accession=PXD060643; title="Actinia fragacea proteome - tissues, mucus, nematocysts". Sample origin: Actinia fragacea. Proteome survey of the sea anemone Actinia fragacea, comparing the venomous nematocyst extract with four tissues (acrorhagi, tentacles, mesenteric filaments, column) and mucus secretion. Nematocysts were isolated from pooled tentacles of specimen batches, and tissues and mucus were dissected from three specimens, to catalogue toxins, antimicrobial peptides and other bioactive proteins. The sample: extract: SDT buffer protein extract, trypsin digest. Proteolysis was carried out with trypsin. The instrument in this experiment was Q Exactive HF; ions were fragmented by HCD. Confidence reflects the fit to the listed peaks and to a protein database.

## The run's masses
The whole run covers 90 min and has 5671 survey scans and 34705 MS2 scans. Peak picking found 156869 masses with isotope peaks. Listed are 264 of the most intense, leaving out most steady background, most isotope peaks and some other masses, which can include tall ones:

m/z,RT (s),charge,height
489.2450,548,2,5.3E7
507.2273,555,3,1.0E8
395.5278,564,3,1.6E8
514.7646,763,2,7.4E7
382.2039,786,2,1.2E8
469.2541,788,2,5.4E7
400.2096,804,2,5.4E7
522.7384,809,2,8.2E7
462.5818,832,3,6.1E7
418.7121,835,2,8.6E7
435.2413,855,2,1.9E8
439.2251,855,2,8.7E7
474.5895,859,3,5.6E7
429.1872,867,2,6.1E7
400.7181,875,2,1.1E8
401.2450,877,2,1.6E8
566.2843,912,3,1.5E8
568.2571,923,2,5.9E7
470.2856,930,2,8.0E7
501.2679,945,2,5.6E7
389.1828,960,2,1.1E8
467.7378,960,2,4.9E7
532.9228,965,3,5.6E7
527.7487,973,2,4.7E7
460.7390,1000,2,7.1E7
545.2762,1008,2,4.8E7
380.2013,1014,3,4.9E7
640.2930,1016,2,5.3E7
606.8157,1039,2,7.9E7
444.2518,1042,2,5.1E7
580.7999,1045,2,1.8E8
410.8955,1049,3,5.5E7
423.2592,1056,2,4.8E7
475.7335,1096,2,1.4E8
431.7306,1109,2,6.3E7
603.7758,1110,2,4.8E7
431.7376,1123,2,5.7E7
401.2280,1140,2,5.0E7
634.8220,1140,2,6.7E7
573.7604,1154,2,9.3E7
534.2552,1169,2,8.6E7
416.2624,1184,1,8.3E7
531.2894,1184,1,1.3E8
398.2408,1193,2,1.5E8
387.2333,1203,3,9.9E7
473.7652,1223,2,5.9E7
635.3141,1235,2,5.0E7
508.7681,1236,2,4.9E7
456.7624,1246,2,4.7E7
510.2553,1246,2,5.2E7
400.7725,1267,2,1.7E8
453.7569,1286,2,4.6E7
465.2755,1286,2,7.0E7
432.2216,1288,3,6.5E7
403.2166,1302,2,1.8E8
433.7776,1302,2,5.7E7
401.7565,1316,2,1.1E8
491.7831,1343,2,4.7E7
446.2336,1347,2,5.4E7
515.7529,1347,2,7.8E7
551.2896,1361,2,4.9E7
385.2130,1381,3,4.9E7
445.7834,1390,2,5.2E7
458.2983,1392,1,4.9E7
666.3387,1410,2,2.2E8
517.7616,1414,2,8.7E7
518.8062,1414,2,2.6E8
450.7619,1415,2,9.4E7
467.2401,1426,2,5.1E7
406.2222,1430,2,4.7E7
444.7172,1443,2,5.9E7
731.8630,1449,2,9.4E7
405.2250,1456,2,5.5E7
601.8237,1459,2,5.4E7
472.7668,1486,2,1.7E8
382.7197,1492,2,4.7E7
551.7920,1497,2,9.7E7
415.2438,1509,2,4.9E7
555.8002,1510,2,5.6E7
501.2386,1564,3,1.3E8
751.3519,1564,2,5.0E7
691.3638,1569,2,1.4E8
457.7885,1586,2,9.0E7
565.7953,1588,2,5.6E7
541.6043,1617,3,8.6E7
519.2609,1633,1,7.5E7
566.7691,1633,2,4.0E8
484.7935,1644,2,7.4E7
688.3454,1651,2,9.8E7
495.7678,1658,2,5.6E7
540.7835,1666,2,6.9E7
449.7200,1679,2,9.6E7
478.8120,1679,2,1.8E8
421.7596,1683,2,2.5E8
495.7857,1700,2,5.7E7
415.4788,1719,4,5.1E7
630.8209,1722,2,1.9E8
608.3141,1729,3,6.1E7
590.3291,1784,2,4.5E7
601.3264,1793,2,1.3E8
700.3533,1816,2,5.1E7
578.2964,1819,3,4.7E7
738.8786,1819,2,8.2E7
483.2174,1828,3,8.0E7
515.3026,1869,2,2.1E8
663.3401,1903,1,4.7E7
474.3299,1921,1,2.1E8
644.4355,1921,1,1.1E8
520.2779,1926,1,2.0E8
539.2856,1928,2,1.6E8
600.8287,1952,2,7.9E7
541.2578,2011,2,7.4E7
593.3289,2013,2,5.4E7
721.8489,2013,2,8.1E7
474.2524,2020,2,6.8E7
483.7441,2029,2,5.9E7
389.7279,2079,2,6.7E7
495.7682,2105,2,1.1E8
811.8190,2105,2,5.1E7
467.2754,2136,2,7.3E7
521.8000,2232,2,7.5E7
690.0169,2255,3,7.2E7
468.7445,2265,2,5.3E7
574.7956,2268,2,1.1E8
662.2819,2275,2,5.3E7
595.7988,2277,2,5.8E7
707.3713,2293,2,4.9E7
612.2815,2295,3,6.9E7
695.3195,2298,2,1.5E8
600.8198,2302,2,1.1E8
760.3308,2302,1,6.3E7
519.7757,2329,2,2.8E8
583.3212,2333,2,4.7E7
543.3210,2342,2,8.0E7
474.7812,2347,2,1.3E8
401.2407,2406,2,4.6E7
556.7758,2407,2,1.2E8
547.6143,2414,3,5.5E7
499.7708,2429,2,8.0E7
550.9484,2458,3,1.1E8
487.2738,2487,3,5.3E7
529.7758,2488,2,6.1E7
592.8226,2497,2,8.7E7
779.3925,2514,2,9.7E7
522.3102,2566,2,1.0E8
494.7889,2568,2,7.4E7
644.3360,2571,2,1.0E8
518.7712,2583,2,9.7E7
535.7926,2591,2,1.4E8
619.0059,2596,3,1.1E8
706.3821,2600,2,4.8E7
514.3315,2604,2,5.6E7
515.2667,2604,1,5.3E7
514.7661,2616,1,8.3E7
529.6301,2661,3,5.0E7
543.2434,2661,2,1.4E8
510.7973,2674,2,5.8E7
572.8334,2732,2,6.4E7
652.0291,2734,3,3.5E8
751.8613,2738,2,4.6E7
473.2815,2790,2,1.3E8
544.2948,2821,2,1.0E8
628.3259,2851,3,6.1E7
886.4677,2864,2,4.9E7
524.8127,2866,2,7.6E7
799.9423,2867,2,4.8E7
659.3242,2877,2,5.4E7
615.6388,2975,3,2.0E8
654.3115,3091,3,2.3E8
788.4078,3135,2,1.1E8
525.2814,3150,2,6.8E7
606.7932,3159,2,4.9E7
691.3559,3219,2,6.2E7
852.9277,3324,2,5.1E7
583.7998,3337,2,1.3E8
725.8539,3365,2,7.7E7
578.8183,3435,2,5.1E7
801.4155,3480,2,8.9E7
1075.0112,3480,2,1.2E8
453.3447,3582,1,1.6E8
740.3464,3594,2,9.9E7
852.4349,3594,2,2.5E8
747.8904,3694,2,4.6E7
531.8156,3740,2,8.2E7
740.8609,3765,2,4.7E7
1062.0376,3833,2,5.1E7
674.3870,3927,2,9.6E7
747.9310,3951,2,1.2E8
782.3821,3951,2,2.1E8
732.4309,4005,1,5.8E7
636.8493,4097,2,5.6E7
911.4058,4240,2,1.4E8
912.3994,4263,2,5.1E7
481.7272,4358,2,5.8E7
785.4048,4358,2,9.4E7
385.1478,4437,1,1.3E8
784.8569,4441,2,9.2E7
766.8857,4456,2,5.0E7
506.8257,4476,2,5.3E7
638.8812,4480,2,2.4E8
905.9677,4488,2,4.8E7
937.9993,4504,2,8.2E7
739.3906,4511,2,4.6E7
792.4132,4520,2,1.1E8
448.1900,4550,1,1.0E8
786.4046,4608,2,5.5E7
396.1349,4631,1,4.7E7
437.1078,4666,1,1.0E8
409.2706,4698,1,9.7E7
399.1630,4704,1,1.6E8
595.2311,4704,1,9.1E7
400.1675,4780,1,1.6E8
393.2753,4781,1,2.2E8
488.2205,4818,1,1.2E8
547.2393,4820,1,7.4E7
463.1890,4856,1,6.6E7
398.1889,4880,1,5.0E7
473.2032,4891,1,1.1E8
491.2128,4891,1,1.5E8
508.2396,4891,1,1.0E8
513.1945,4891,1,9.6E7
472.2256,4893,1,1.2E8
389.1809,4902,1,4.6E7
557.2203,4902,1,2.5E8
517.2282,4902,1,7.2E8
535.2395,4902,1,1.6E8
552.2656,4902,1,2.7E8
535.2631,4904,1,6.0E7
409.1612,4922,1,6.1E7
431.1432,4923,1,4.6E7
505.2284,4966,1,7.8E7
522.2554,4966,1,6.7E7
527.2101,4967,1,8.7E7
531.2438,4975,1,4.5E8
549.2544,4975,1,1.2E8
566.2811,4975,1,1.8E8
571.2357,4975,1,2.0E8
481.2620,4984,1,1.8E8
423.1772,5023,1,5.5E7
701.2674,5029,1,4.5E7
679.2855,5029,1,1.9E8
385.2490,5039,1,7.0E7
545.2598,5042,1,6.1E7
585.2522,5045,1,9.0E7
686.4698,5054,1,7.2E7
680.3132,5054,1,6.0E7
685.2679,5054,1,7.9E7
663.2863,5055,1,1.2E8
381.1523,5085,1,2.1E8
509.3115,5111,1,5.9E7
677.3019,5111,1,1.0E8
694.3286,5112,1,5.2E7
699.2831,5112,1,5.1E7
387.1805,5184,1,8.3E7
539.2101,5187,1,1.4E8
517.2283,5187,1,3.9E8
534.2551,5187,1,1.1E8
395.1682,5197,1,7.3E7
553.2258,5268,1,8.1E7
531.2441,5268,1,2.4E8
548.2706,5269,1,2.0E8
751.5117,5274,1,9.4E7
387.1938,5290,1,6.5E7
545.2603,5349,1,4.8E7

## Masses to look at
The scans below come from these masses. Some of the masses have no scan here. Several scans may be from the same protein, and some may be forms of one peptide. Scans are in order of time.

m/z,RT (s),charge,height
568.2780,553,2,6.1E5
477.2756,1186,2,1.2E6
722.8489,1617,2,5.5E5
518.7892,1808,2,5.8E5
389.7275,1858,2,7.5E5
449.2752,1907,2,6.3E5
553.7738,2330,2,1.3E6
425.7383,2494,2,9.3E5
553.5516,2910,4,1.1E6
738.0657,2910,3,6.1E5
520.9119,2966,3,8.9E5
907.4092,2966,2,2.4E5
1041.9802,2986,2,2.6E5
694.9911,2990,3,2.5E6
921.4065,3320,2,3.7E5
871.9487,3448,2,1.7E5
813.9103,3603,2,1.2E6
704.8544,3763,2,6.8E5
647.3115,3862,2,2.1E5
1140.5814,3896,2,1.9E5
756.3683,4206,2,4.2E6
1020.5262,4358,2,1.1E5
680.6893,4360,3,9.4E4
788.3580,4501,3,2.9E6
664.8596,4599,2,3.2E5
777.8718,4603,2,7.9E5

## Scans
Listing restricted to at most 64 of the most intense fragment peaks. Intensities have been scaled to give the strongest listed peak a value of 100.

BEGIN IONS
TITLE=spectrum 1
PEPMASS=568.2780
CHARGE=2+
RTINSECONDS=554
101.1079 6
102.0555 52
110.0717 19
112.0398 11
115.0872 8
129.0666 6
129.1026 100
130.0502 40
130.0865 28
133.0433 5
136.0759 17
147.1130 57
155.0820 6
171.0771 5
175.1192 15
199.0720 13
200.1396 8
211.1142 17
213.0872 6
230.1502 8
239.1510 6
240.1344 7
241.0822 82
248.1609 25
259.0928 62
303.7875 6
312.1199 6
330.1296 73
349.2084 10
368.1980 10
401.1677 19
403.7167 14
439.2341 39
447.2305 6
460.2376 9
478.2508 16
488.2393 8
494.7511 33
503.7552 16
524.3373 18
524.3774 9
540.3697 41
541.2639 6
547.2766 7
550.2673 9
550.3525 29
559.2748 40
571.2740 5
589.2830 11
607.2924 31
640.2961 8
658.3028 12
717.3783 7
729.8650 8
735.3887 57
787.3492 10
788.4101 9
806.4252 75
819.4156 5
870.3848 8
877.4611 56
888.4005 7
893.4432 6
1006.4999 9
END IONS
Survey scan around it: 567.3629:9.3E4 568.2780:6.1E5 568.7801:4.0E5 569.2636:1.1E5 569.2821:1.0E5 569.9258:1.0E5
Annotation: 147.1130 (y1 +K); 248.1609 (y2 +T); 349.2084 (y3 +T); 478.2508 (y4 +E); 607.2924 (y5 +E); 735.3887 (y6 +K); 368.1980 (y6++); 806.4252 (y7 +A); 403.7167 (y7++); 877.4611 (y8 +A); 439.2341 (y8++); 1006.4999 (y9 +E); 503.7552 (y9++); 130.0502 (b1 +[Acetyl]-S); 259.0928 (b2 +E); 330.1296 (b3 +A); 401.1677 (b4 +A); 658.3028 (b6 +KE); 787.3492 (b7 +E); 888.4005 (b8 +T); 129.1026 (y1-H2O); 130.0865 (y1-NH3); 230.1502 (y2-H2O); 460.2376 (y4-H2O); 589.2830 (y5-H2O); 717.3783 (y6-H2O); 788.4101 (y7-H2O); 494.7511 (y9-H2O++); 241.0822 (b2-H2O); 312.1199 (b3-H2O); 640.2961 (b6-H2O); 870.3848 (b8-H2O); 102.0555 (a1); 559.2748 (parent-H2O++); 200.1396 (int. AK); 488.2393 (int. KEET); 101.1079 (imm K)
Sequence: [Acetyl]-SEAAKEETTK (0.99)

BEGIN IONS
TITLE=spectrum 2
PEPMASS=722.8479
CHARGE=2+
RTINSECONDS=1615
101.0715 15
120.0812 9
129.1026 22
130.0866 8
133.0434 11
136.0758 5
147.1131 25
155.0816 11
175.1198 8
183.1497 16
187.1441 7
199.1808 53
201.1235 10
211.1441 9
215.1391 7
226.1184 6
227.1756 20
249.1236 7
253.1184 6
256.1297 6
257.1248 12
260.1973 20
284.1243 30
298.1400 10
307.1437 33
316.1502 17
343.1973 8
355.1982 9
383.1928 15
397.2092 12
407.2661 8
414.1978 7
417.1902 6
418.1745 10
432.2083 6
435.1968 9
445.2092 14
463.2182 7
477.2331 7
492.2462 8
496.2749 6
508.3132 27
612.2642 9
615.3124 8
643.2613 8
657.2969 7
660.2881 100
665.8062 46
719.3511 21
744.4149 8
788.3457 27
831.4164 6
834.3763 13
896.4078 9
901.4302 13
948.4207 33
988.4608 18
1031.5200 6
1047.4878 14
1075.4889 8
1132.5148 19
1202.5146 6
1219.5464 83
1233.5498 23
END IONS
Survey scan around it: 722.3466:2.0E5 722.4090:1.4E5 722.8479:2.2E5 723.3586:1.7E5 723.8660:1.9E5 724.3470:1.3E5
Annotation: 147.1131 (y1 +K); 307.1437 (y2 +C[Carbamidomethyl]); 435.1968 (y3 +Q); 211.1441 (b2 +LP); 397.2092 (b4 +GE); 496.2749 (b5 +V); 129.1026 (y1-H2O); 130.0866 (y1-NH3); 417.1902 (y3-H2O); 418.1745 (y3-NH3); 657.2969 (y12-H2O++); 183.1497 (a2); 101.0715 (imm Q); 133.0434 (imm C(cam))
Sequence: LPGEVNDGDIQC[Carbamidomethyl]K (0.75)

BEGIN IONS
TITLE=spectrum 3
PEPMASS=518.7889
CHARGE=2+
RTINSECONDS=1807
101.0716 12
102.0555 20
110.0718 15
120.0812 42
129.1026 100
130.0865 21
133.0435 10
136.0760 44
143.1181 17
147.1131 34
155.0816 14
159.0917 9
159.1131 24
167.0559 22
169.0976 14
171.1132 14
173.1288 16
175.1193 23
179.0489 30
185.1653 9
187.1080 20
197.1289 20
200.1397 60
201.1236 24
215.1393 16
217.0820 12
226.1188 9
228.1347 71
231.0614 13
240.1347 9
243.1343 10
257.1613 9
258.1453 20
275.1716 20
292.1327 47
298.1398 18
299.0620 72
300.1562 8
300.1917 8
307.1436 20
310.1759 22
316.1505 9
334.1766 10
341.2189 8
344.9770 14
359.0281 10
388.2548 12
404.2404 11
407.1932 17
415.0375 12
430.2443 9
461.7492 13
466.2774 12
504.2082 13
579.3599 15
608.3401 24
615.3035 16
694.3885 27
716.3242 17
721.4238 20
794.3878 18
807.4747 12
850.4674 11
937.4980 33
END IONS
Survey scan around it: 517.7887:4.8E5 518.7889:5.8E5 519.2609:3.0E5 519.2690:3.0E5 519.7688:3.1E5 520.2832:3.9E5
Annotation: 147.1131 (y1 +K); 275.1716 (y2 +Q); 388.2548 (y3 +I); 608.3401 (y5 +GY); 721.4238 (y6 +L); 850.4674 (y7 +E); 937.4980 (y8 +S); 187.1080 (b2 +VS); 316.1505 (b3 +E); 129.1026 (y1-H2O); 130.0865 (y1-NH3); 257.1613 (y2-H2O); 258.1453 (y2-NH3); 169.0976 (b2-H2O); 298.1398 (b3-H2O); 159.1131 (a2); 300.1562 (int. ELG); 334.1766 (int. LGY); 101.0716 (imm Q); 102.0555 (imm E); 136.0760 (imm Y)
Sequence: VSELGYIQK (0.99)

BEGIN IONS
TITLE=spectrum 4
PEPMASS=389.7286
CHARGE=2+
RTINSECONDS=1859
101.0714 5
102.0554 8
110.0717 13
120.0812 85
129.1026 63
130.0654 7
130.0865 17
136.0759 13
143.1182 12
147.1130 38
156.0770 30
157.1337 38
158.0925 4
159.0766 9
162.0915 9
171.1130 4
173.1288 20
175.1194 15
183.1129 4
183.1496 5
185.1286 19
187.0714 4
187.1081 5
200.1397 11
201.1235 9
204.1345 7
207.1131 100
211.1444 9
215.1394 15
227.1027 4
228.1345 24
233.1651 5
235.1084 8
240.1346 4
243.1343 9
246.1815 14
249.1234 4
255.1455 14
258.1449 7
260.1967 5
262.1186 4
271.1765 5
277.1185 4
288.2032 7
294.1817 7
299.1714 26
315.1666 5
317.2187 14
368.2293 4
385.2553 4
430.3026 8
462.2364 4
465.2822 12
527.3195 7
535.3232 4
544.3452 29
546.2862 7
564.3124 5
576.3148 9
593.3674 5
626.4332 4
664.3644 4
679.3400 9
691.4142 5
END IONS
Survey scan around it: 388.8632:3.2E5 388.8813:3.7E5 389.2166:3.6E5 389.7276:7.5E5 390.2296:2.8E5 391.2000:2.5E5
Annotation: 147.1130 (y1 +K); 246.1815 (y2 +V); 317.2187 (y3 +A); 430.3026 (y4 +L); 544.3452 (y5 +N); 691.4142 (y6 +F); 235.1084 (b2 +SF); 462.2364 (b4 +NL); 129.1026 (y1-H2O); 130.0865 (y1-NH3); 527.3195 (y5-NH3); 207.1131 (a2); 299.1714 (int. NLA); 120.0812 (imm F)
Sequence: SFNLAVK (0.99)

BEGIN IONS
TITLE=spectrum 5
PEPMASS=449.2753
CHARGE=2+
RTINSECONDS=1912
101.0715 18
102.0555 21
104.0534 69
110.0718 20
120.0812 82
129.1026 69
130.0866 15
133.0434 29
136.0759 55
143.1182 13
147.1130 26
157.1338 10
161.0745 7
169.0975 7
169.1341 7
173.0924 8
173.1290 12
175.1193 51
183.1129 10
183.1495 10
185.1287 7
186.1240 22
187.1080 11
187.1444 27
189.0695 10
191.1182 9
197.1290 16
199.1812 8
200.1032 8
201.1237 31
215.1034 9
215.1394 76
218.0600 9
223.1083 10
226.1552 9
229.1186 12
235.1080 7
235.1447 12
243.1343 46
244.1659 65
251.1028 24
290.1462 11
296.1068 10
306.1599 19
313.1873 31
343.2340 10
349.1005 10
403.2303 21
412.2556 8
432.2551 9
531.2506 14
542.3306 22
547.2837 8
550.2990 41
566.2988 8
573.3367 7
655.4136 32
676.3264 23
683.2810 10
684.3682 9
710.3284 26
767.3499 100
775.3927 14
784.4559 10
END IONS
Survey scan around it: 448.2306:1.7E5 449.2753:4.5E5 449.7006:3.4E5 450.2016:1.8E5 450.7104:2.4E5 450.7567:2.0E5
Annotation: 147.1130 (y1 +K); 244.1659 (y2 +P); 343.2340 (y3 +V); 542.3306 (y5 +AQ); 655.4136 (y6 +I); 784.4559 (y7 +E); 243.1343 (b2 +LE); 129.1026 (y1-H2O); 130.0866 (y1-NH3); 226.1552 (y2-H2O); 215.1394 (a2); 313.1873 (int. IAQ); 412.2556 (int. IAQV); 101.0715 (imm Q); 102.0555 (imm E)
Sequence: LEIAQVPK (0.99)

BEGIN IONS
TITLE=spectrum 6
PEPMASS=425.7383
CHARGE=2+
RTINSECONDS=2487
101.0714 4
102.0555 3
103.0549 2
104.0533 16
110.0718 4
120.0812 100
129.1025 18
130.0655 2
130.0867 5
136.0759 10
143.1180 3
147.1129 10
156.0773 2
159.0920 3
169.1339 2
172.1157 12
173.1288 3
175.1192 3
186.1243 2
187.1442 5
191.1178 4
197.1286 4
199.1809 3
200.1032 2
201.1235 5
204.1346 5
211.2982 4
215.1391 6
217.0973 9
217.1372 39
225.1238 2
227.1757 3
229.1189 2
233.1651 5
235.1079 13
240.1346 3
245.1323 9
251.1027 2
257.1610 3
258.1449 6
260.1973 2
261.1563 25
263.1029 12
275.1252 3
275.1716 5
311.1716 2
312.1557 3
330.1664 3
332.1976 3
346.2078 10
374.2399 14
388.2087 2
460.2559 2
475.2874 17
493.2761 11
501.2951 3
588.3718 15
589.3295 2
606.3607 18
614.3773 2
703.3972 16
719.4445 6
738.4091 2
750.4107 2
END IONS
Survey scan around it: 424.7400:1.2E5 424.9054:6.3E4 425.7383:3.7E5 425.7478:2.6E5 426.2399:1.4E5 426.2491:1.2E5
Annotation: 147.1129 (y1 +K); 204.1346 (y2 +G); 261.1563 (y3 +G); 374.2399 (y4 +I); 475.2874 (y5 +T); 588.3718 (y6 +I); 703.3972 (y7 +D); 263.1029 (b2 +FD); 129.1025 (y1-H2O); 130.0867 (y1-NH3); 186.1243 (y2-H2O); 235.1079 (a2); 187.1442 (int. IT-CO); 197.1286 (int. IT-H2O); 201.1235 (int. DI-CO); 215.1391 (int. IT); 229.1189 (int. DI); 312.1557 (int. DIT-H2O); 330.1664 (int. DIT); 120.0812 (imm F)
Sequence: FDITIGGK (0.99)

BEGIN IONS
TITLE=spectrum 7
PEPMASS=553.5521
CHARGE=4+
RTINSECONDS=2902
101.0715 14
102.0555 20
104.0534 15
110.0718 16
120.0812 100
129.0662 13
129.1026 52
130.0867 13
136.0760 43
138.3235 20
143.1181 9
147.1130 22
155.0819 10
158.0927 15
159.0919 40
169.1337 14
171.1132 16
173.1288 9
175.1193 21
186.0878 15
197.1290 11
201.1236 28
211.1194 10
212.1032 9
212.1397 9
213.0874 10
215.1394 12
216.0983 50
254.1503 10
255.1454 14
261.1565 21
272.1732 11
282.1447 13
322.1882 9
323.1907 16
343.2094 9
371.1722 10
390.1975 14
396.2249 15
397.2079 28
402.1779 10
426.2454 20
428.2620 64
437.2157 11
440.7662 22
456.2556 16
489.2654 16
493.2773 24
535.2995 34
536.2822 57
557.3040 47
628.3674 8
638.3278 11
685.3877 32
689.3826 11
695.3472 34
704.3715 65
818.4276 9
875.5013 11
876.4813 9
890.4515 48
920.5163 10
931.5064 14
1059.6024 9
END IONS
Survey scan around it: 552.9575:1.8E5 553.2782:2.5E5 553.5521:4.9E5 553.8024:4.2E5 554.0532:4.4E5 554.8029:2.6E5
Annotation: 147.1130 (y1 +K); 261.1565 (y3 +GG); 390.1975 (y4 +E); 489.2654 (y5 +V); 689.3826 (y7 +SI); 818.4276 (y8 +E); 931.5064 (y9 +I); 1059.6024 (y10 +K); 628.3674 (y12++ +PV); 685.3877 (y14++ +GG); 426.2454 (b4); 638.3278 (b6 +PD); 695.3472 (b7 +G); 129.1026 (y1-H2O); 130.0867 (y1-NH3); 211.1194 (b2-NH3); 212.1032 (int. GGP); 254.1503 (int. GPV); 102.0555 (imm E); 120.0812 (imm F)
Sequence: ARPTPDGFGGPVKIESIVEGGK (0.99)

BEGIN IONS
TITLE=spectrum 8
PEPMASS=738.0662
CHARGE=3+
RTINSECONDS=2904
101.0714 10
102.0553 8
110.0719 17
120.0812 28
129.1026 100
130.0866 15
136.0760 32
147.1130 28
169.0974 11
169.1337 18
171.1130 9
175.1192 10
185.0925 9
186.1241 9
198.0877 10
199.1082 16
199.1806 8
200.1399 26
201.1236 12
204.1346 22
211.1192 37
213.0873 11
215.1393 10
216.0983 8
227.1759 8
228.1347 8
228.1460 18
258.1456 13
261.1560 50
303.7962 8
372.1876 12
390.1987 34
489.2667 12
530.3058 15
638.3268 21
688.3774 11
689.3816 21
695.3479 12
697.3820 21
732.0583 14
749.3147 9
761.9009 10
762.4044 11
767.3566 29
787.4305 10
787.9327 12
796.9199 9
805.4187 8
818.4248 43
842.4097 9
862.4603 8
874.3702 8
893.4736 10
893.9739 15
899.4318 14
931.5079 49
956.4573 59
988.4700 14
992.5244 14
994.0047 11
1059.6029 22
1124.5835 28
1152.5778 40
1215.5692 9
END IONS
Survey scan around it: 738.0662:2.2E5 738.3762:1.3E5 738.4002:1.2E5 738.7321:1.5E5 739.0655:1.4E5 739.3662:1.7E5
Annotation: 147.1130 (y1 +K); 204.1346 (y2 +G); 261.1560 (y3 +G); 390.1987 (y4 +E); 489.2667 (y5 +V); 689.3816 (y7 +SI); 818.4248 (y8 +E); 931.5079 (y9 +I); 1059.6029 (y10 +K); 530.3058 (y10++); 787.4305 (y16++); 893.4736 (y18++ +PD); 992.5244 (y20++ +PT); 228.1460 (b2 +AR); 638.3268 (b6); 695.3479 (b7 +G); 842.4097 (b8 +F); 899.4318 (b9 +G); 956.4573 (b10 +G); 1152.5778 (b12 +PV); 697.3820 (b14++ +KI); 761.9009 (b15++ +E); 805.4187 (b16++ +S); 129.1026 (y1-H2O); 130.0866 (y1-NH3); 186.1241 (y2-H2O); 372.1876 (y4-H2O); 211.1192 (b2-NH3); 688.3774 (b14-H2O++); 1124.5835 (a12); 732.0583 (parent-NH3+++); 171.1130 (int. PT-CO); 185.0925 (int. PD-CO); 199.1082 (int. PT); 201.1236 (int. SI); 213.0873 (int. PD); 102.0553 (imm E); 120.0812 (imm F); 762.4044 (b15++ iso1); 787.9327 (y16++ iso1); 893.9739 (y18++ iso1)
Sequence: ARPTPDGFGGPVKIESIVEGGK as its M+1 isotope (0.99)

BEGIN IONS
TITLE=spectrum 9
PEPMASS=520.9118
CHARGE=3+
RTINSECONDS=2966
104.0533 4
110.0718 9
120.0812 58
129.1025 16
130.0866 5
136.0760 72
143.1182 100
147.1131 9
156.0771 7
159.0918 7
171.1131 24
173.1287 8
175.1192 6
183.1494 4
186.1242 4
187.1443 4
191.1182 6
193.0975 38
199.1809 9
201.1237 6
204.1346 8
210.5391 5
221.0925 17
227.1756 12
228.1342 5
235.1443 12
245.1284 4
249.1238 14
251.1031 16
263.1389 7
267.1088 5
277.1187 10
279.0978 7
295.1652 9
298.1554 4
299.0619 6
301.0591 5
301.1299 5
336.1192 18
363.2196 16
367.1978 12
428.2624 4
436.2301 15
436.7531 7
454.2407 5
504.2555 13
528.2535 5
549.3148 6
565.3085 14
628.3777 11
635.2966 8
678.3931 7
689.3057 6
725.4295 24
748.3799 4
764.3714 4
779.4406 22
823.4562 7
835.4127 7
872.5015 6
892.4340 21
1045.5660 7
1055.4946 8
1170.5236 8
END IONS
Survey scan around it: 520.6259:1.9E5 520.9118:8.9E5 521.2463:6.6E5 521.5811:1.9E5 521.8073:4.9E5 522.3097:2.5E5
Annotation: 147.1131 (y1 +K); 204.1346 (y2 +G); 367.1978 (y3 +Y); 504.2555 (y4 +H); 635.2966 (y5 +M); 748.3799 (y6 +L); 835.4127 (y7 +S); 892.4340 (y8 +G); 1055.4946 (y9 +Y); 528.2535 (y9++); 1170.5236 (y10 +D); 171.1131 (b2 +GI); 228.1342 (b3 +G); 129.1025 (y1-H2O); 130.0866 (y1-NH3); 186.1242 (y2-H2O); 143.1182 (a2); 336.1192 (int. GYD); 104.0533 (imm M); 110.0718 (imm H); 136.0760 (imm Y)
Sequence: GIGYDYGSLMHYGK (0.99)

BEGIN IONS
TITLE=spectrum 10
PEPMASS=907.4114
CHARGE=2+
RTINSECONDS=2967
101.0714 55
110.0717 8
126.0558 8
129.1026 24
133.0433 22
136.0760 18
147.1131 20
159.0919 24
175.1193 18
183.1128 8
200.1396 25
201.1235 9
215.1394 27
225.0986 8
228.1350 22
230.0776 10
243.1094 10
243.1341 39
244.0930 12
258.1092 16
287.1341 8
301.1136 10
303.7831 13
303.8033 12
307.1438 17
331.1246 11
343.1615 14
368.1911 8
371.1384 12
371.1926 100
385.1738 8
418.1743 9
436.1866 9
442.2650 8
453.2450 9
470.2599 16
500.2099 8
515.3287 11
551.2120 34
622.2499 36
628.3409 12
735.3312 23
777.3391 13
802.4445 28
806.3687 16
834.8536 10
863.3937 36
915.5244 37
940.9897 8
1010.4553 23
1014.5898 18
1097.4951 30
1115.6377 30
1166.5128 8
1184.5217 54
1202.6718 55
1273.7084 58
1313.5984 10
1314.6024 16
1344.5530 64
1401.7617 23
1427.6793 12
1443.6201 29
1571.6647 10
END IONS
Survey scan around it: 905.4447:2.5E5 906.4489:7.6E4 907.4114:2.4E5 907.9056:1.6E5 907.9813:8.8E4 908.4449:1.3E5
Annotation: 147.1131 (y1 +K); 307.1438 (y2 +C[Carbamidomethyl]); 436.1866 (y3 +E); 551.2120 (y4 +D); 622.2499 (y5 +A); 735.3312 (y6 +L); 806.3687 (y7 +A); 863.3937 (y8 +G); 1010.4553 (y9 +F); 1097.4951 (y10 +S); 1184.5217 (y11 +S); 1344.5530 (y12 +C[Carbamidomethyl]); 1443.6201 (y13 +V); 1571.6647 (y14 +Q); 243.1341 (b2 +LE); 371.1926 (b3 +Q); 470.2599 (b4 +V); 129.1026 (y1-H2O); 418.1743 (y3-H2O); 1166.5128 (y11-H2O); 777.3391 (y14-H2O++); 215.1394 (a2); 442.2650 (a4); 200.1396 (int. QV-CO); 228.1350 (int. QV); 258.1092 (int. EQ); 101.0714 (imm Q); 133.0433 (imm C(cam))
Sequence: LEQVC[Carbamidomethyl]SSFGALADEC[Carbamidomethyl]K (0.99)

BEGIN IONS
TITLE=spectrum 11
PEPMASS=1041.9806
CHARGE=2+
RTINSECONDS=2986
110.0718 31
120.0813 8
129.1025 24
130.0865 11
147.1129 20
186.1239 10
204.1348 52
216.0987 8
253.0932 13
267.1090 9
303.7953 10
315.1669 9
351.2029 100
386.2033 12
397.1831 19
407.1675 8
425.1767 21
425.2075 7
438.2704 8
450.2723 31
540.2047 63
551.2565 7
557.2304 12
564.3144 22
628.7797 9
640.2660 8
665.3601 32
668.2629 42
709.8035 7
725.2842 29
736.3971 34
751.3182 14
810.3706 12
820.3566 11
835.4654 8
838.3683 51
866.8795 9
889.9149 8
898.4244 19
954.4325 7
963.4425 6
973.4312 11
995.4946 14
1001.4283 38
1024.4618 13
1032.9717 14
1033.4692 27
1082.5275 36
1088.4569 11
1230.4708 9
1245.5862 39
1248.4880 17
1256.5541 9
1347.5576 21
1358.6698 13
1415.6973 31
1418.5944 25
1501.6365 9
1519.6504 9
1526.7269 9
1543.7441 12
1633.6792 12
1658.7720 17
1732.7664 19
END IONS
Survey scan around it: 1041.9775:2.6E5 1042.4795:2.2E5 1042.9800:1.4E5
Annotation: 147.1129 (y1 +K); 204.1348 (y2 +G); 351.2029 (y3 +F); 450.2723 (y4 +V); 564.3144 (y5 +N); 665.3601 (y6 +T); 736.3971 (y7 +A); 835.4654 (y8 +V); 995.4946 (y9 +C[Carbamidomethyl]); 1082.5275 (y10 +S); 1245.5862 (y11 +Y); 1358.6698 (y12 +L); 1415.6973 (y13 +G); 1543.7441 (y14 +Q); 1658.7720 (y15 +D); 898.4244 (y16++ +H); 425.1767 (b4); 540.2047 (b5 +D); 668.2629 (b6 +Q); 725.2842 (b7 +G); 838.3683 (b8 +L); 1001.4283 (b9 +Y); 1088.4569 (b10 +S); 1248.4880 (b11 +C[Carbamidomethyl]); 1347.5576 (b12 +V); 1418.5944 (b13 +A); 709.8035 (b13++); 1519.6504 (b14 +T); 1633.6792 (b15 +N); 1732.7664 (b16 +V); 866.8795 (b16++); 129.1025 (y1-H2O); 130.0865 (y1-NH3); 186.1239 (y2-H2O); 1526.7269 (y14-NH3); 889.9149 (y16-NH3++); 954.4325 (y17-NH3++); 407.1675 (b4-H2O); 820.3566 (b8-H2O); 1230.4708 (b11-H2O); 1501.6365 (b14-H2O); 751.3182 (b14-H2O++); 397.1831 (a4); 640.2660 (a6); 810.3706 (a8); 973.4312 (a9); 1032.9717 (parent-H2O++); 1033.4692 (parent-NH3++); 216.0987 (int. TN); 253.0932 (int. HD); 267.1090 (int. EH); 315.1669 (int. TNV); 386.2033 (int. VATN); 110.0718 (imm H); 120.0813 (imm F)
Sequence: ASEHDQGLYSC[Carbamidomethyl]VATNVFGK (0.99)

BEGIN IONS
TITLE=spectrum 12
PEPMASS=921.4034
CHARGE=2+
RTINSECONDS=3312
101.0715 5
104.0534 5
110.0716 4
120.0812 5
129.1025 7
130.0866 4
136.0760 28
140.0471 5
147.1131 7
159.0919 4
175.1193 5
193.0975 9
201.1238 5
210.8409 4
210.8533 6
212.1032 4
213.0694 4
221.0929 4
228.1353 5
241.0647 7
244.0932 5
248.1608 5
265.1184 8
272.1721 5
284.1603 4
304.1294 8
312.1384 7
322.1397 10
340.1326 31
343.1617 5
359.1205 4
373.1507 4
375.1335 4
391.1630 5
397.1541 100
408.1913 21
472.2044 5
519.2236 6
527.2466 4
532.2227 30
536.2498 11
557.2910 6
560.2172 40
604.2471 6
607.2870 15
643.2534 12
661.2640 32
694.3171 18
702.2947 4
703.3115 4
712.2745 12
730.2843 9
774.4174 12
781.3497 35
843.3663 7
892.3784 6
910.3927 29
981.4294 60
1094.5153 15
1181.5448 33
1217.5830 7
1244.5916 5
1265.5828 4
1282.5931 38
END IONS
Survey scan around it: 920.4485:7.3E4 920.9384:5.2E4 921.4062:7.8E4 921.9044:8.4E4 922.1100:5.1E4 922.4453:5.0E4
Annotation: 147.1131 (y1 +K); 248.1608 (y2 +T); 408.1913 (y3 +C[Carbamidomethyl]); 536.2498 (y4 +Q); 607.2870 (y5 +A); 694.3171 (y6 +S); 781.3497 (y7 +S); 910.3927 (y8 +E); 981.4294 (y9 +A); 1094.5153 (y10 +L); 1181.5448 (y11 +S); 1282.5931 (y12 +T); 241.0647 (b2 +C[Pyro-carbamidomethyl]P); 340.1326 (b3 +V); 397.1541 (b4 +G); 560.2172 (b5 +Y); 661.2640 (b6 +T); 129.1025 (y1-H2O); 130.0866 (y1-NH3); 391.1630 (y3-NH3); 519.2236 (y4-NH3); 892.3784 (y8-H2O); 643.2534 (b6-H2O); 730.2843 (b7-H2O); 843.3663 (b8-H2O); 213.0694 (a2); 312.1384 (a3); 532.2227 (a5); 193.0975 (int. GY-CO); 201.1238 (int. SL); 221.0929 (int. GY); 265.1184 (int. YT); 304.1294 (int. GYT-H2O); 322.1397 (int. GYT); 101.0715 (imm Q); 136.0760 (imm Y)
Sequence: C[Pyro-carbamidomethyl]PVGYTSLAESSAQC[Carbamidomethyl]TK (0.75)

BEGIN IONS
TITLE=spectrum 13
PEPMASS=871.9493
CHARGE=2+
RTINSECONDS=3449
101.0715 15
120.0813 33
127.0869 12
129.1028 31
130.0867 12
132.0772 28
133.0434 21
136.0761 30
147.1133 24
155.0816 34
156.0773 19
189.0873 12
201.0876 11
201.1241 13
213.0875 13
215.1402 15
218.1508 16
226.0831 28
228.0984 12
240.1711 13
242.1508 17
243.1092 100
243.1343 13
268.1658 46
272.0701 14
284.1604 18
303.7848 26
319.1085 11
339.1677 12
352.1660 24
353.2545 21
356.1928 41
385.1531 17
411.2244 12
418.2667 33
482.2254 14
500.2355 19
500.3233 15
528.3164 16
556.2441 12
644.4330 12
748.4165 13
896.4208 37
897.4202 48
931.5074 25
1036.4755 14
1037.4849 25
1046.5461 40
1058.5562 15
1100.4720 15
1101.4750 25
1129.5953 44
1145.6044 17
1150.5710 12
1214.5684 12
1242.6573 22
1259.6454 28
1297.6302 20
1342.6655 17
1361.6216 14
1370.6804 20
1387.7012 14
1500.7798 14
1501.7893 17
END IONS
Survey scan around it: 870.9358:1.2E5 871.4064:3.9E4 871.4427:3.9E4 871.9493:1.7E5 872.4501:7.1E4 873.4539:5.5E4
Annotation: 147.1133 (y1 +K); 218.1508 (y2 +A); 418.2667 (y4 +SL); 644.4330 (y6 +LI); 931.5074 (y9 +GDD); 1046.5461 (y10 +D); 1145.6044 (y11 +V); 1259.6454 (y12 +N); 1387.7012 (y13 +Q); 1500.7798 (y14 +L); 243.1092 (b2 +NQ); 356.1928 (b3 +L); 129.1028 (y1-H2O); 130.0867 (y1-NH3); 201.1241 (y2-NH3); 1370.6804 (y13-NH3); 226.0831 (b2-NH3); 339.1677 (b3-NH3); 101.0715 (imm Q); 1501.7893 (y14 iso1)
Sequence: NQLQNVDGDDLISLAK (0.99)

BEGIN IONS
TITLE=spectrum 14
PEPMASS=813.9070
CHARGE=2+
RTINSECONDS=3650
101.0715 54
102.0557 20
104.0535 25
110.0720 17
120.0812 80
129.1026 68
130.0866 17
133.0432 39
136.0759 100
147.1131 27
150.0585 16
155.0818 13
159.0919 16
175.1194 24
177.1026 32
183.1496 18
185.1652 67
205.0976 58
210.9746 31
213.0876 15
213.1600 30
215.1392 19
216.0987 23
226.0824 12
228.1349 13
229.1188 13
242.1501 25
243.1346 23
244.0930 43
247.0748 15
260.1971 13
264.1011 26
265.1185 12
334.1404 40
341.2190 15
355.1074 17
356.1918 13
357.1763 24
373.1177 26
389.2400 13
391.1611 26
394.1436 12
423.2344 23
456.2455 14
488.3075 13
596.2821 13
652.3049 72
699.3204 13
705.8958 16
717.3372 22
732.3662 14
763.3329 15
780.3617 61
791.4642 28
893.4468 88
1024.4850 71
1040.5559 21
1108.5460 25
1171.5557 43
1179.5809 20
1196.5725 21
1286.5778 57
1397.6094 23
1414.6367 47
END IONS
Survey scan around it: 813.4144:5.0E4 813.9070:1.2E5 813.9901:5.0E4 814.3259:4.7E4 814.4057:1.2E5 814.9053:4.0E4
Annotation: 175.1194 (y1 +R); 423.2344 (y3 +FT); 652.3049 (y6 +GGD); 780.3617 (y7 +Q); 893.4468 (y8 +I); 1024.4850 (y9 +M); 1171.5557 (y10 +F); 1286.5778 (y11 +D); 1414.6367 (y12 +Q); 213.1600 (b2 +VI); 341.2190 (b3 +Q); 456.2455 (b4 +D); 763.3329 (y7-NH3); 1397.6094 (y12-NH3); 185.1652 (a2); 216.0987 (int. QD-CO); 242.1501 (int. IQ); 244.0930 (int. QD); 356.1918 (int. IQGG); 357.1763 (int. IQD); 391.1611 (int. QDF); 394.1436 (int. DFM); 101.0715 (imm Q); 104.0535 (imm M); 120.0812 (imm F)
Sequence: VIQDFMIQGGDFTR (0.99)

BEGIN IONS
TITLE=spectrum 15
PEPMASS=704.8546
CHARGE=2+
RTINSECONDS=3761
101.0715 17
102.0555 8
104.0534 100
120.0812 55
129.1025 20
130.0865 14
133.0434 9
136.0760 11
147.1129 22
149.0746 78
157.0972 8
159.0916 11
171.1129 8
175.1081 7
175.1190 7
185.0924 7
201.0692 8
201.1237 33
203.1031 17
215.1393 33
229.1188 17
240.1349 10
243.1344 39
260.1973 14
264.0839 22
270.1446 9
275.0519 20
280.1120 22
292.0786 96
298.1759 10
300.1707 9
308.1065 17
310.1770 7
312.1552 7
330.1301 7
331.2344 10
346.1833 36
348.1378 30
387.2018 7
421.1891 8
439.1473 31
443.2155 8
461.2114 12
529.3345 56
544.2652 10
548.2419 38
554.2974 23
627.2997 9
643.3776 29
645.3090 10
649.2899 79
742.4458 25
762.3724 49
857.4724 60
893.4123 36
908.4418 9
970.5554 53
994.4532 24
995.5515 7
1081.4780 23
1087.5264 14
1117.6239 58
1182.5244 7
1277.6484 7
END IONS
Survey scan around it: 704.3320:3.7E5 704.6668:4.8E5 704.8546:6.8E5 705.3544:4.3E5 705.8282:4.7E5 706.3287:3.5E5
Annotation: 147.1129 (y1 +K); 260.1973 (y2 +L); 331.2344 (y3 +A); 529.3345 (y5 +PT); 643.3776 (y6 +N); 742.4458 (y7 +V); 857.4724 (y8 +D); 970.5554 (y9 +L); 1117.6239 (y10 +F); 1277.6484 (y11 +C[Carbamidomethyl]); 292.0786 (b2 +MC[Carbamidomethyl]); 439.1473 (b3 +F); 129.1025 (y1-H2O); 130.0865 (y1-NH3); 264.0839 (a2); 201.1237 (int. LD-CO); 229.1188 (int. LD); 270.1446 (int. PTA); 280.1120 (int. C[Carbamidomethyl]F-CO); 308.1065 (int. C[Carbamidomethyl]F); 421.1891 (int. C[Carbamidomethyl]FL); 104.0534 (imm M); 120.0812 (imm F); 133.0434 (imm C(cam))
Sequence: MC[Carbamidomethyl]FLDVNPTALK (0.99)

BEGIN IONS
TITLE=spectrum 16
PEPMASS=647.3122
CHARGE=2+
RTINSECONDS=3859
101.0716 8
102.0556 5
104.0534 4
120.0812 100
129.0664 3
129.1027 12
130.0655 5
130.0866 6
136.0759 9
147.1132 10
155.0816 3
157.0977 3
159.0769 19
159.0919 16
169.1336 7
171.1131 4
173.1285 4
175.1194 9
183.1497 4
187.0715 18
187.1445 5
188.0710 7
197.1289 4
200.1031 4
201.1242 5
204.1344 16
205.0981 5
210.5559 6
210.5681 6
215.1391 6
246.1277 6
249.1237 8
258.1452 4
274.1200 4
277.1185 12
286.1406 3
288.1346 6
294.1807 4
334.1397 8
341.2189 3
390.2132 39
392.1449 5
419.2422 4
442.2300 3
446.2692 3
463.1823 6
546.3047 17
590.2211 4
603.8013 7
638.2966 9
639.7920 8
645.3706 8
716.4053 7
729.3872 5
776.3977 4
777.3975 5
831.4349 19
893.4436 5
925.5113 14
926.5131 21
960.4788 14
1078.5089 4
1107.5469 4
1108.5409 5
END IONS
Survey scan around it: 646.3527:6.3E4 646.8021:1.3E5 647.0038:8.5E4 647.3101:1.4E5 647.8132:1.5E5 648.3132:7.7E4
Annotation: 147.1132 (y1 +K); 204.1344 (y2 +G); 390.2132 (y3 +W); 546.3047 (y5 +GV); 645.3706 (y6 +V); 716.4053 (y7 +A); 831.4349 (y8 +D); 960.4788 (y9 +E); 1107.5469 (y10 +F); 187.0715 (b2 +DA); 334.1397 (b3 +F); 463.1823 (b4 +E); 129.1027 (y1-H2O); 130.0866 (y1-NH3); 159.0769 (a2); 157.0977 (int. VG); 171.1131 (int. AV); 249.1237 (int. FE-CO); 277.1185 (int. FE); 286.1406 (int. DAV); 392.1449 (int. FED); 102.0556 (imm E); 120.0812 (imm F); 159.0919 (imm W); 1108.5409 (y10 iso1)
Sequence: DAFEDAVGVWGK (0.99)
Another precursor seems to contribute: C[Carbamidomethyl]IDSGGPITIPVGPETLGR (3+), giving 175.1194 (y1); 274.1200 (b2); 446.2692 (y4); 590.2211 (b6); 729.3872 (y7); 925.5113 (y9)

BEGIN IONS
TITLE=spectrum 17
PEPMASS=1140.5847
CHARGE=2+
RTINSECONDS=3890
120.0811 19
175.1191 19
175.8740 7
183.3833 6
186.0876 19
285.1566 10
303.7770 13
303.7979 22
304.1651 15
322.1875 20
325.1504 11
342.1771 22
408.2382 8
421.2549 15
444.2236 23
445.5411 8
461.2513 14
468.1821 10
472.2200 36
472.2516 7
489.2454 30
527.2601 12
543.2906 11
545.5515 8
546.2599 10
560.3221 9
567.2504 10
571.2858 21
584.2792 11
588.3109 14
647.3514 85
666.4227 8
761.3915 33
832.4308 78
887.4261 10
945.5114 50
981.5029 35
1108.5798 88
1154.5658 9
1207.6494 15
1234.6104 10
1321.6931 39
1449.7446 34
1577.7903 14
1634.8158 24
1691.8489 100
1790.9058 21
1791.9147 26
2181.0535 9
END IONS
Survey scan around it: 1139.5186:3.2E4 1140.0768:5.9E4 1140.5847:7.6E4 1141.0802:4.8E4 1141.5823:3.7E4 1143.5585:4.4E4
Annotation: 175.1191 (y1 +R); 322.1875 (y2 +F); 421.2549 (y3 +V); 647.3514 (y5 +PE); 761.3915 (y6 +N); 832.4308 (y7 +A); 945.5114 (y8 +I); 1108.5798 (y9 +Y); 1207.6494 (y10 +V); 1321.6931 (y11 +N); 1449.7446 (y12 +Q); 1577.7903 (y13 +Q); 1634.8158 (y14 +G); 1691.8489 (y15 +G); 1790.9058 (y16 +V); 186.0876 (b2 +AN); 285.1566 (b3 +V); 342.1771 (b4 +G); 489.2454 (b5 +F); 588.3109 (b6 +V); 325.1504 (b4-NH3); 472.2200 (b5-NH3); 571.2858 (b6-NH3); 1154.5658 (b12-NH3); 461.2513 (a5); 560.3221 (a6); 304.1651 (int. VGF); 120.0811 (imm F); 1791.9147 (y16 iso1)
Sequence: ANVGFVGGQQNVYIANPEVFR as its M+1 isotope (0.99)

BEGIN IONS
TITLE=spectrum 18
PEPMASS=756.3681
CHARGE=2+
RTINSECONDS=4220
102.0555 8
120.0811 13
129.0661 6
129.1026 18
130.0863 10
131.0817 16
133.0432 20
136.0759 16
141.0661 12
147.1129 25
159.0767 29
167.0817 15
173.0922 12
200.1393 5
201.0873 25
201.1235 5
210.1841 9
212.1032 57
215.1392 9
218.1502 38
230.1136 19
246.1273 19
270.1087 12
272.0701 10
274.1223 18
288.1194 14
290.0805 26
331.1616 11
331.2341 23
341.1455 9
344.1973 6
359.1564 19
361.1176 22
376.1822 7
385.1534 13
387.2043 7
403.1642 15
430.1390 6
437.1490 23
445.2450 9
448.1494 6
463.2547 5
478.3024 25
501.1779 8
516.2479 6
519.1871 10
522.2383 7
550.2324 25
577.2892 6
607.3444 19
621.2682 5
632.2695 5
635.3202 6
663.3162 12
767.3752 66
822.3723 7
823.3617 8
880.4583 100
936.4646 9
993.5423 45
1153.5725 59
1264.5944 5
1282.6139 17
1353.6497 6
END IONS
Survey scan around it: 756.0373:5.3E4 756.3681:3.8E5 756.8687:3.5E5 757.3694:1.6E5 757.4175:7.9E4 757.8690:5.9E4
Annotation: 147.1129 (y1 +K); 218.1502 (y2 +A); 331.2341 (y3 +I); 478.3024 (y4 +F); 607.3444 (y5 +E); 767.3752 (y6 +C[Carbamidomethyl]); 880.4583 (y7 +L); 993.5423 (y8 +I); 1153.5725 (y9 +C[Carbamidomethyl]); 577.2892 (y9++); 1282.6139 (y10 +E); 1353.6497 (y11 +A); 159.0767 (b2 +AS); 230.1136 (b3 +A); 359.1564 (b4 +E); 519.1871 (b5 +C[Carbamidomethyl]); 632.2695 (b6 +I); 129.1026 (y1-H2O); 130.0863 (y1-NH3); 200.1393 (y2-H2O); 201.1235 (y2-NH3); 1264.5944 (y10-H2O); 141.0661 (b2-H2O); 212.1032 (b3-H2O); 341.1455 (b4-H2O); 501.1779 (b5-H2O); 131.0817 (a2); 331.1616 (a4); 173.0922 (int. AE-CO); 201.0873 (int. AE); 246.1273 (int. C[Carbamidomethyl]I-CO); 270.1087 (int. SAE-H2O); 272.0701 (int. EC[Carbamidomethyl]-H2O); 274.1223 (int. C[Carbamidomethyl]I); 288.1194 (int. SAE); 290.0805 (int. EC[Carbamidomethyl]); 361.1176 (int. AEC[Carbamidomethyl]); 385.1534 (int. EC[Carbamidomethyl]I-H2O); 387.2043 (int. C[Carbamidomethyl]IL); 403.1642 (int. EC[Carbamidomethyl]I); 437.1490 (int. C[Carbamidomethyl]EF); 448.1494 (int. SAEC[Carbamidomethyl]); 516.2479 (int. EC[Carbamidomethyl]IL); 550.2324 (int. LC[Carbamidomethyl]EF); 102.0555 (imm E); 120.0811 (imm F); 133.0432 (imm C(cam))
Sequence: ASAEC[Carbamidomethyl]ILC[Carbamidomethyl]EFIAK (0.99)

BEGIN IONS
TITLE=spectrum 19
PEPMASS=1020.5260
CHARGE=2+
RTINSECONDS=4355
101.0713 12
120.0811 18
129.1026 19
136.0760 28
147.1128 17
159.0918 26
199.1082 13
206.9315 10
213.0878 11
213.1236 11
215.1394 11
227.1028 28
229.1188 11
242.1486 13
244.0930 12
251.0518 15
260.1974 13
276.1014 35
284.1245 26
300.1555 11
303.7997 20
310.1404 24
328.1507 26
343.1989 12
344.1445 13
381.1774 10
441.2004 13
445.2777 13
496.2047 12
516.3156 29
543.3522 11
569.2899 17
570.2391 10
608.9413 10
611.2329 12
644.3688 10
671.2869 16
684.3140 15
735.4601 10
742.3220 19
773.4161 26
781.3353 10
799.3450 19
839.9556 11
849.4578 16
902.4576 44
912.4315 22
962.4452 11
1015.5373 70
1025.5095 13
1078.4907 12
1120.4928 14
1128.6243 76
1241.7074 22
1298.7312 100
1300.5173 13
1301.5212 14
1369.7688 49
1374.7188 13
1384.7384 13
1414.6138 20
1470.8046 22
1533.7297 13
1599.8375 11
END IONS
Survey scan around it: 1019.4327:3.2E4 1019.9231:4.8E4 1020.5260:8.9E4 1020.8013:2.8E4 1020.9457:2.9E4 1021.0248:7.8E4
Annotation: 147.1128 (y1 +K); 260.1974 (y2 +L); 445.2777 (y4 +NA); 516.3156 (y5 +A); 644.3688 (y6 +Q); 773.4161 (y7 +E); 902.4576 (y8 +E); 1015.5373 (y9 +L); 1128.6243 (y10 +I); 1241.7074 (y11 +L); 1298.7312 (y12 +G); 1369.7688 (y13 +A); 1470.8046 (y14 +T); 1599.8375 (y15 +E); 229.1188 (b2 +LD); 344.1445 (b3 +D); 441.2004 (b4 +P); 570.2391 (b5 +E); 671.2869 (b6 +T); 742.3220 (b7 +A); 799.3450 (b8 +G); 912.4315 (b9 +L); 1025.5095 (b10 +I); 129.1026 (y1-H2O); 839.9556 (y16-H2O++); 781.3353 (b8-H2O); 199.1082 (int. PE-CO); 213.0878 (int. DP); 227.1028 (int. PE); 242.1486 (int. AGL); 310.1404 (int. PET-H2O); 328.1507 (int. PET); 343.1989 (int. TAGL); 569.2899 (int. PETAGL); 101.0713 (imm Q)
Sequence: LDDPETAGLILEEQANALK (0.99)

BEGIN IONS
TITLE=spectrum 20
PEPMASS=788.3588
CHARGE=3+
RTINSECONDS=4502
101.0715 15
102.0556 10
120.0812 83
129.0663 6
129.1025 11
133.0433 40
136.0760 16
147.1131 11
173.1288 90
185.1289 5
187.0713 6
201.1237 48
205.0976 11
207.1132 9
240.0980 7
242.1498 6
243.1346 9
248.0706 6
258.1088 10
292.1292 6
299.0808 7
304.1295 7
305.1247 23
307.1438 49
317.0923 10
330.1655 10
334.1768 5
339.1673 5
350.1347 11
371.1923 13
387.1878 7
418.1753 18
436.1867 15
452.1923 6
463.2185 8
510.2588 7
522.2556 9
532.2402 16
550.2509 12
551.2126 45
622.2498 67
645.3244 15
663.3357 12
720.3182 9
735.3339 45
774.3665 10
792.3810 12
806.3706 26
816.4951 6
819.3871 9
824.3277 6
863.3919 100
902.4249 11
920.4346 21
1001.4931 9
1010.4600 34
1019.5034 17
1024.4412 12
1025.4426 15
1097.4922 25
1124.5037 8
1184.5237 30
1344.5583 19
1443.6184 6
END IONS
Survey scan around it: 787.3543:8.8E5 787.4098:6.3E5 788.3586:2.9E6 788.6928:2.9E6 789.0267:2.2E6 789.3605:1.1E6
Relative to scan 10, the neutral mass is about 549.25 Da heavier. Shared peaks include that scan's y6, y7, y8, y9, y10, y11, y12 and y13. Shifted by that mass: scan 10's b2 to 792.3810 (b7 here), b3 to 920.4346 (b8 here), b4 to 1019.5034 (b9 here).
Annotation: 147.1131 (y1 +K); 307.1438 (y2 +C[Carbamidomethyl]); 436.1867 (y3 +E); 551.2126 (y4 +D); 622.2498 (y5 +A); 735.3339 (y6 +L); 806.3706 (y7 +A); 863.3919 (y8 +G); 1010.4600 (y9 +F); 1097.4922 (y10 +S); 1184.5237 (y11 +S); 1344.5583 (y12 +C[Carbamidomethyl]); 1443.6184 (y13 +V); 201.1237 (b2 +TV); 330.1655 (b3 +E); 387.1878 (b4 +G); 550.2509 (b5 +Y); 663.3357 (b6 +L); 792.3810 (b7 +E); 920.4346 (b8 +Q); 1019.5034 (b9 +V); 129.1025 (y1-H2O); 418.1753 (y3-H2O); 532.2402 (b5-H2O); 645.3244 (b6-H2O); 774.3665 (b7-H2O); 902.4249 (b8-H2O); 1001.4931 (b9-H2O); 173.1288 (a2); 522.2556 (a5); 129.0663 (int. GA); 185.1289 (int. AL); 187.0713 (int. EG); 205.0976 (int. FG); 240.0980 (int. EQ-H2O); 242.1498 (int. GAL); 243.1346 (int. LE); 248.0706 (int. C[Carbamidomethyl]S); 258.1088 (int. EQ); 292.1292 (int. SFG); 334.1768 (int. GYL); 350.1347 (int. EGY); 371.1923 (int. LEQ); 463.2185 (int. EGYL); 101.0715 (imm Q); 102.0556 (imm E); 120.0812 (imm F); 133.0433 (imm C(cam)); 136.0760 (imm Y)
Sequence: TVEGYLEQVC[Carbamidomethyl]SSFGALADEC[Carbamidomethyl]K (0.99)

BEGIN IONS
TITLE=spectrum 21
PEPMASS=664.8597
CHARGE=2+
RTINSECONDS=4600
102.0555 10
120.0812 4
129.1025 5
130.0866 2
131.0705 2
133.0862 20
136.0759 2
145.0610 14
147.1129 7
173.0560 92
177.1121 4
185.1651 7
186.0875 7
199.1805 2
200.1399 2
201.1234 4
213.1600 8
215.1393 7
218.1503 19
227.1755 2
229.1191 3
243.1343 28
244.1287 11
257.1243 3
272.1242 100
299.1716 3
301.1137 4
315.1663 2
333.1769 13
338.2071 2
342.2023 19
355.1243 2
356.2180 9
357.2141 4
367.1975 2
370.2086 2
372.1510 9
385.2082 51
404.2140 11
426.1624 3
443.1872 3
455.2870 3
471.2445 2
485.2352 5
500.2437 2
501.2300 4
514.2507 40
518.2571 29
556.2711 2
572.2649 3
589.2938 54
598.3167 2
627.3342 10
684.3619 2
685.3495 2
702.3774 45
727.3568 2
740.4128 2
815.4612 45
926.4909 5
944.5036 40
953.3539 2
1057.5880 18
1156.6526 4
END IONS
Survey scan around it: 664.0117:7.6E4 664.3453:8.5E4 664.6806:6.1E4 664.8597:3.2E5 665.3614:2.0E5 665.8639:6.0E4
Annotation: 147.1129 (y1 +K); 218.1503 (y2 +A); 333.1769 (y3 +D); 404.2140 (y4 +A); 518.2571 (y5 +N); 589.2938 (y6 +A); 702.3774 (y7 +I); 815.4612 (y8 +L); 944.5036 (y9 +E); 1057.5880 (y10 +L); 1156.6526 (y11 +V); 173.0560 (b1 +[Carbamyl]-E); 272.1242 (b2 +V); 385.2082 (b3 +L); 514.2507 (b4 +E); 627.3342 (b5 +L); 740.4128 (b6 +I); 129.1025 (y1-H2O); 130.0866 (y1-NH3); 200.1399 (y2-H2O); 201.1234 (y2-NH3); 315.1663 (y3-H2O); 500.2437 (y5-H2O); 501.2300 (y5-NH3); 572.2649 (y6-NH3); 684.3619 (y7-H2O); 685.3495 (y7-NH3); 926.4909 (y9-H2O); 367.1975 (b3-H2O); 145.0610 (a1); 244.1287 (a2); 357.2141 (a3); 185.1651 (int. VL-CO); 186.0875 (int. AN); 199.1805 (int. LI-CO); 213.1600 (int. VL); 215.1393 (int. LE-CO); 227.1755 (int. LI); 243.1343 (int. LE); 257.1243 (int. ANA); 299.1716 (int. IAN); 301.1137 (int. NAD); 338.2071 (int. LEL-H2O); 342.2023 (int. VLE); 356.2180 (int. LEL); 370.2086 (int. IANA); 372.1510 (int. ANAD); 455.2870 (int. VLEL); 102.0555 (imm E)
Sequence: [Carbamyl]-EVLELIANADAK (0.90)

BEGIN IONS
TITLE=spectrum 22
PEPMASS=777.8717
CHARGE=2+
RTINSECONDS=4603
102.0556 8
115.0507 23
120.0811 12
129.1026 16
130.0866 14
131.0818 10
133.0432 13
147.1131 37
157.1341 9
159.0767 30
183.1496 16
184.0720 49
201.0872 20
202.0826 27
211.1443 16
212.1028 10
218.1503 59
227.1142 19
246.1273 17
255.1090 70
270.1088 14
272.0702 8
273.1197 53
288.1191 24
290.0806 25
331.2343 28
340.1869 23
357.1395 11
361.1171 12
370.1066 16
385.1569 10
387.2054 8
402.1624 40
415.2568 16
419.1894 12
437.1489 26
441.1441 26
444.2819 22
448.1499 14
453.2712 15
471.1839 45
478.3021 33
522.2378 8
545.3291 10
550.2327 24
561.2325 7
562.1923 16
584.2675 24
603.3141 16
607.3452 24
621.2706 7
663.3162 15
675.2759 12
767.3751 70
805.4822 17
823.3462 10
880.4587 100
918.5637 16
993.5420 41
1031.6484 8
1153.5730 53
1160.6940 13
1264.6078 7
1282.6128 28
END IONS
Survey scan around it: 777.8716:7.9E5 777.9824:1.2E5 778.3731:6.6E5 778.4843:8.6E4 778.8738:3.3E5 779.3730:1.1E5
Relative to scan 18, the neutral mass is about 43.01 Da heavier. Shared peaks include that scan's y3, y4, y5, y6, y7, y8, y9 and y10. Moved by the same mass: scan 18's b2 to 202.0826, b3 to 273.1197, b4 to 402.1624, b5 to 562.1923, b6 to 675.2759.
Annotation: 147.1131 (y1 +K); 218.1503 (y2 +A); 331.2343 (y3 +I); 478.3021 (y4 +F); 607.3452 (y5 +E); 767.3751 (y6 +C[Carbamidomethyl]); 880.4587 (y7 +L); 993.5420 (y8 +I); 1153.5730 (y9 +C[Carbamidomethyl]); 1282.6128 (y10 +E); 115.0507 (b1 +[Carbamyl]-A); 202.0826 (b2 +S); 273.1197 (b3 +A); 402.1624 (b4 +E); 562.1923 (b5 +C[Carbamidomethyl]); 675.2759 (b6 +I); 129.1026 (y1-H2O); 130.0866 (y1-NH3); 1264.6078 (y10-H2O); 184.0720 (b2-H2O); 255.1090 (b3-H2O); 131.0818 (int. SA-CO); 159.0767 (int. SA); 201.0872 (int. AE); 270.1088 (int. SAE-H2O); 272.0702 (int. EC[Carbamidomethyl]-H2O); 288.1191 (int. SAE); 290.0806 (int. EC[Carbamidomethyl]); 361.1171 (int. AEC[Carbamidomethyl]); 387.2054 (int. C[Carbamidomethyl]IL); 437.1489 (int. C[Carbamidomethyl]EF); 448.1499 (int. SAEC[Carbamidomethyl]); 550.2327 (int. LC[Carbamidomethyl]EF); 102.0556 (imm E); 120.0811 (imm F); 133.0432 (imm C(cam))
Sequence: [Carbamyl]-ASAEC[Carbamidomethyl]ILC[Carbamidomethyl]EFIAK (0.90)

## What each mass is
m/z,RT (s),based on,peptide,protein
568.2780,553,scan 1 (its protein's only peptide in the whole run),[Acetyl]-SEAAKEETTK,"Dynein heavy chain 5, axonemal-like (A0A6P8J1I2) (rests on one peptide)"
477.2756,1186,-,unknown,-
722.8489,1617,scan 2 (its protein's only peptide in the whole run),LPGEVNDGDIQC[Carbamidomethyl]K (uncertain),"A disintegrin and metalloproteinase with thrombospondin motifs 18-like (A0A6P8HS17), if the peptide is right (rests on one peptide)"
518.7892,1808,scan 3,VSELGYIQK,Stereocilin-like (A0A6P8HFT7)
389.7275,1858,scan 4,SFNLAVK,Stereocilin-like (A0A6P8HFT7)
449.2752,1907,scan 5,LEIAQVPK,UTP--glucose-1-phosphate uridylyltransferase (A0A6P8HQL2)
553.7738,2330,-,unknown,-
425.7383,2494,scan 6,FDITIGGK,Peptidyl-prolyl cis-trans isomerase (A0A6P8HAF1)
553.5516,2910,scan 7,ARPTPDGFGGPVKIESIVEGGK,"Sushi, von Willebrand factor type A, EGF and pentraxin domain-containing protein 1-like (A0A6P8HQJ2)"
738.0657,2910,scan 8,ARPTPDGFGGPVKIESIVEGGK as its M+1 isotope,"Sushi, von Willebrand factor type A, EGF and pentraxin domain-containing protein 1-like (A0A6P8HQJ2)"
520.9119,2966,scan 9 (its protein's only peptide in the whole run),GIGYDYGSLMHYGK,Metalloendopeptidase (A0A6P8HXZ8) (rests on one peptide)
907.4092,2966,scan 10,LEQVC[Carbamidomethyl]SSFGALADEC[Carbamidomethyl]K,Prosaposin-like (A0A6P8I3B0)
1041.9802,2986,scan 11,ASEHDQGLYSC[Carbamidomethyl]VATNVFGK,"Sushi, von Willebrand factor type A, EGF and pentraxin domain-containing protein 1-like (A0A6P8HQJ2)"
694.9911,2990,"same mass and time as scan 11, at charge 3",ASEHDQGLYSC[Carbamidomethyl]VATNVFGK,"Sushi, von Willebrand factor type A, EGF and pentraxin domain-containing protein 1-like (A0A6P8HQJ2)"
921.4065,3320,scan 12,C[Pyro-carbamidomethyl]PVGYTSLAESSAQC[Carbamidomethyl]TK (uncertain),"Sushi, von Willebrand factor type A, EGF and pentraxin domain-containing protein 1-like (A0A6P8HQJ2), if the peptide is right"
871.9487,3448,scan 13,NQLQNVDGDDLISLAK,Stereocilin-like (A0A6P8HFT7)
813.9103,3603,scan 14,VIQDFMIQGGDFTR,Peptidyl-prolyl cis-trans isomerase (A0A6P8HAF1)
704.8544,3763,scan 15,MC[Carbamidomethyl]FLDVNPTALK,MAGUK p55 subfamily member 6-like isoform X1 (A0A6P8HW41)
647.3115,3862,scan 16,DAFEDAVGVWGK,Stereocilin-like (A0A6P8HFT7)
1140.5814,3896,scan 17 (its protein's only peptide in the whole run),ANVGFVGGQQNVYIANPEVFR as its M+1 isotope,Metalloendopeptidase (A0A6P8HXZ8) (rests on one peptide)
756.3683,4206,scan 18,ASAEC[Carbamidomethyl]ILC[Carbamidomethyl]EFIAK,Prosaposin-like (A0A6P8I3B0)
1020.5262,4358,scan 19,LDDPETAGLILEEQANALK,MAGUK p55 subfamily member 6-like isoform X1 (A0A6P8HW41)
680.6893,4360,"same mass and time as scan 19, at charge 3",LDDPETAGLILEEQANALK,MAGUK p55 subfamily member 6-like isoform X1 (A0A6P8HW41)
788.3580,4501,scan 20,TVEGYLEQVC[Carbamidomethyl]SSFGALADEC[Carbamidomethyl]K,Prosaposin-like (A0A6P8I3B0)
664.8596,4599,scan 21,[Carbamyl]-EVLELIANADAK,Prosaposin-like (A0A6P8I3B0)
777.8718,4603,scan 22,[Carbamyl]-ASAEC[Carbamidomethyl]ILC[Carbamidomethyl]EFIAK,Prosaposin-like (A0A6P8I3B0)

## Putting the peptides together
- Scans 3, 4, 13 and 16: 4 peptides of Stereocilin-like (LOC116288759, A0A6P8HFT7, Actinia tenebrosa). These scans cover residues 431-446, 854-865, 982-988 and 1024-1032 of its 1145 residues.
- Scans 6 and 14: 2 peptides of Peptidyl-prolyl cis-trans isomerase (LOC116286992, A0A6P8HAF1, Actinia tenebrosa). These scans cover residues 31-38 and 79-92 of its 204 residues.
- Scans 7, 8 and 11: 2 peptides of Sushi, von Willebrand factor type A, EGF and pentraxin domain-containing protein 1-like (LOC116291843, A0A6P8HQJ2, Actinia tenebrosa). These scans cover residues 957-978 and 989-1007 of its 1027 residues. Scan 12 may belong here too.
- Scans 9 and 17: 2 peptides of Metalloendopeptidase (LOC116297205, A0A6P8HXZ8, Actinia tenebrosa). These scans cover residues 98-118 and 181-194 of its 235 residues.
- Scans 10, 18, 20, 21 and 22: 4 peptides of Prosaposin-like (LOC116298099, A0A6P8I3B0, Actinia tenebrosa). These scans cover residues 85-105, 176-188 and 328-339 of its 398 residues.
- Scans 15 and 19: 2 peptides of MAGUK p55 subfamily member 6-like isoform X1 (LOC116295784, A0A6P8HW41, Actinia tenebrosa). These scans cover residues 23-41 and 440-451 of its 549 residues.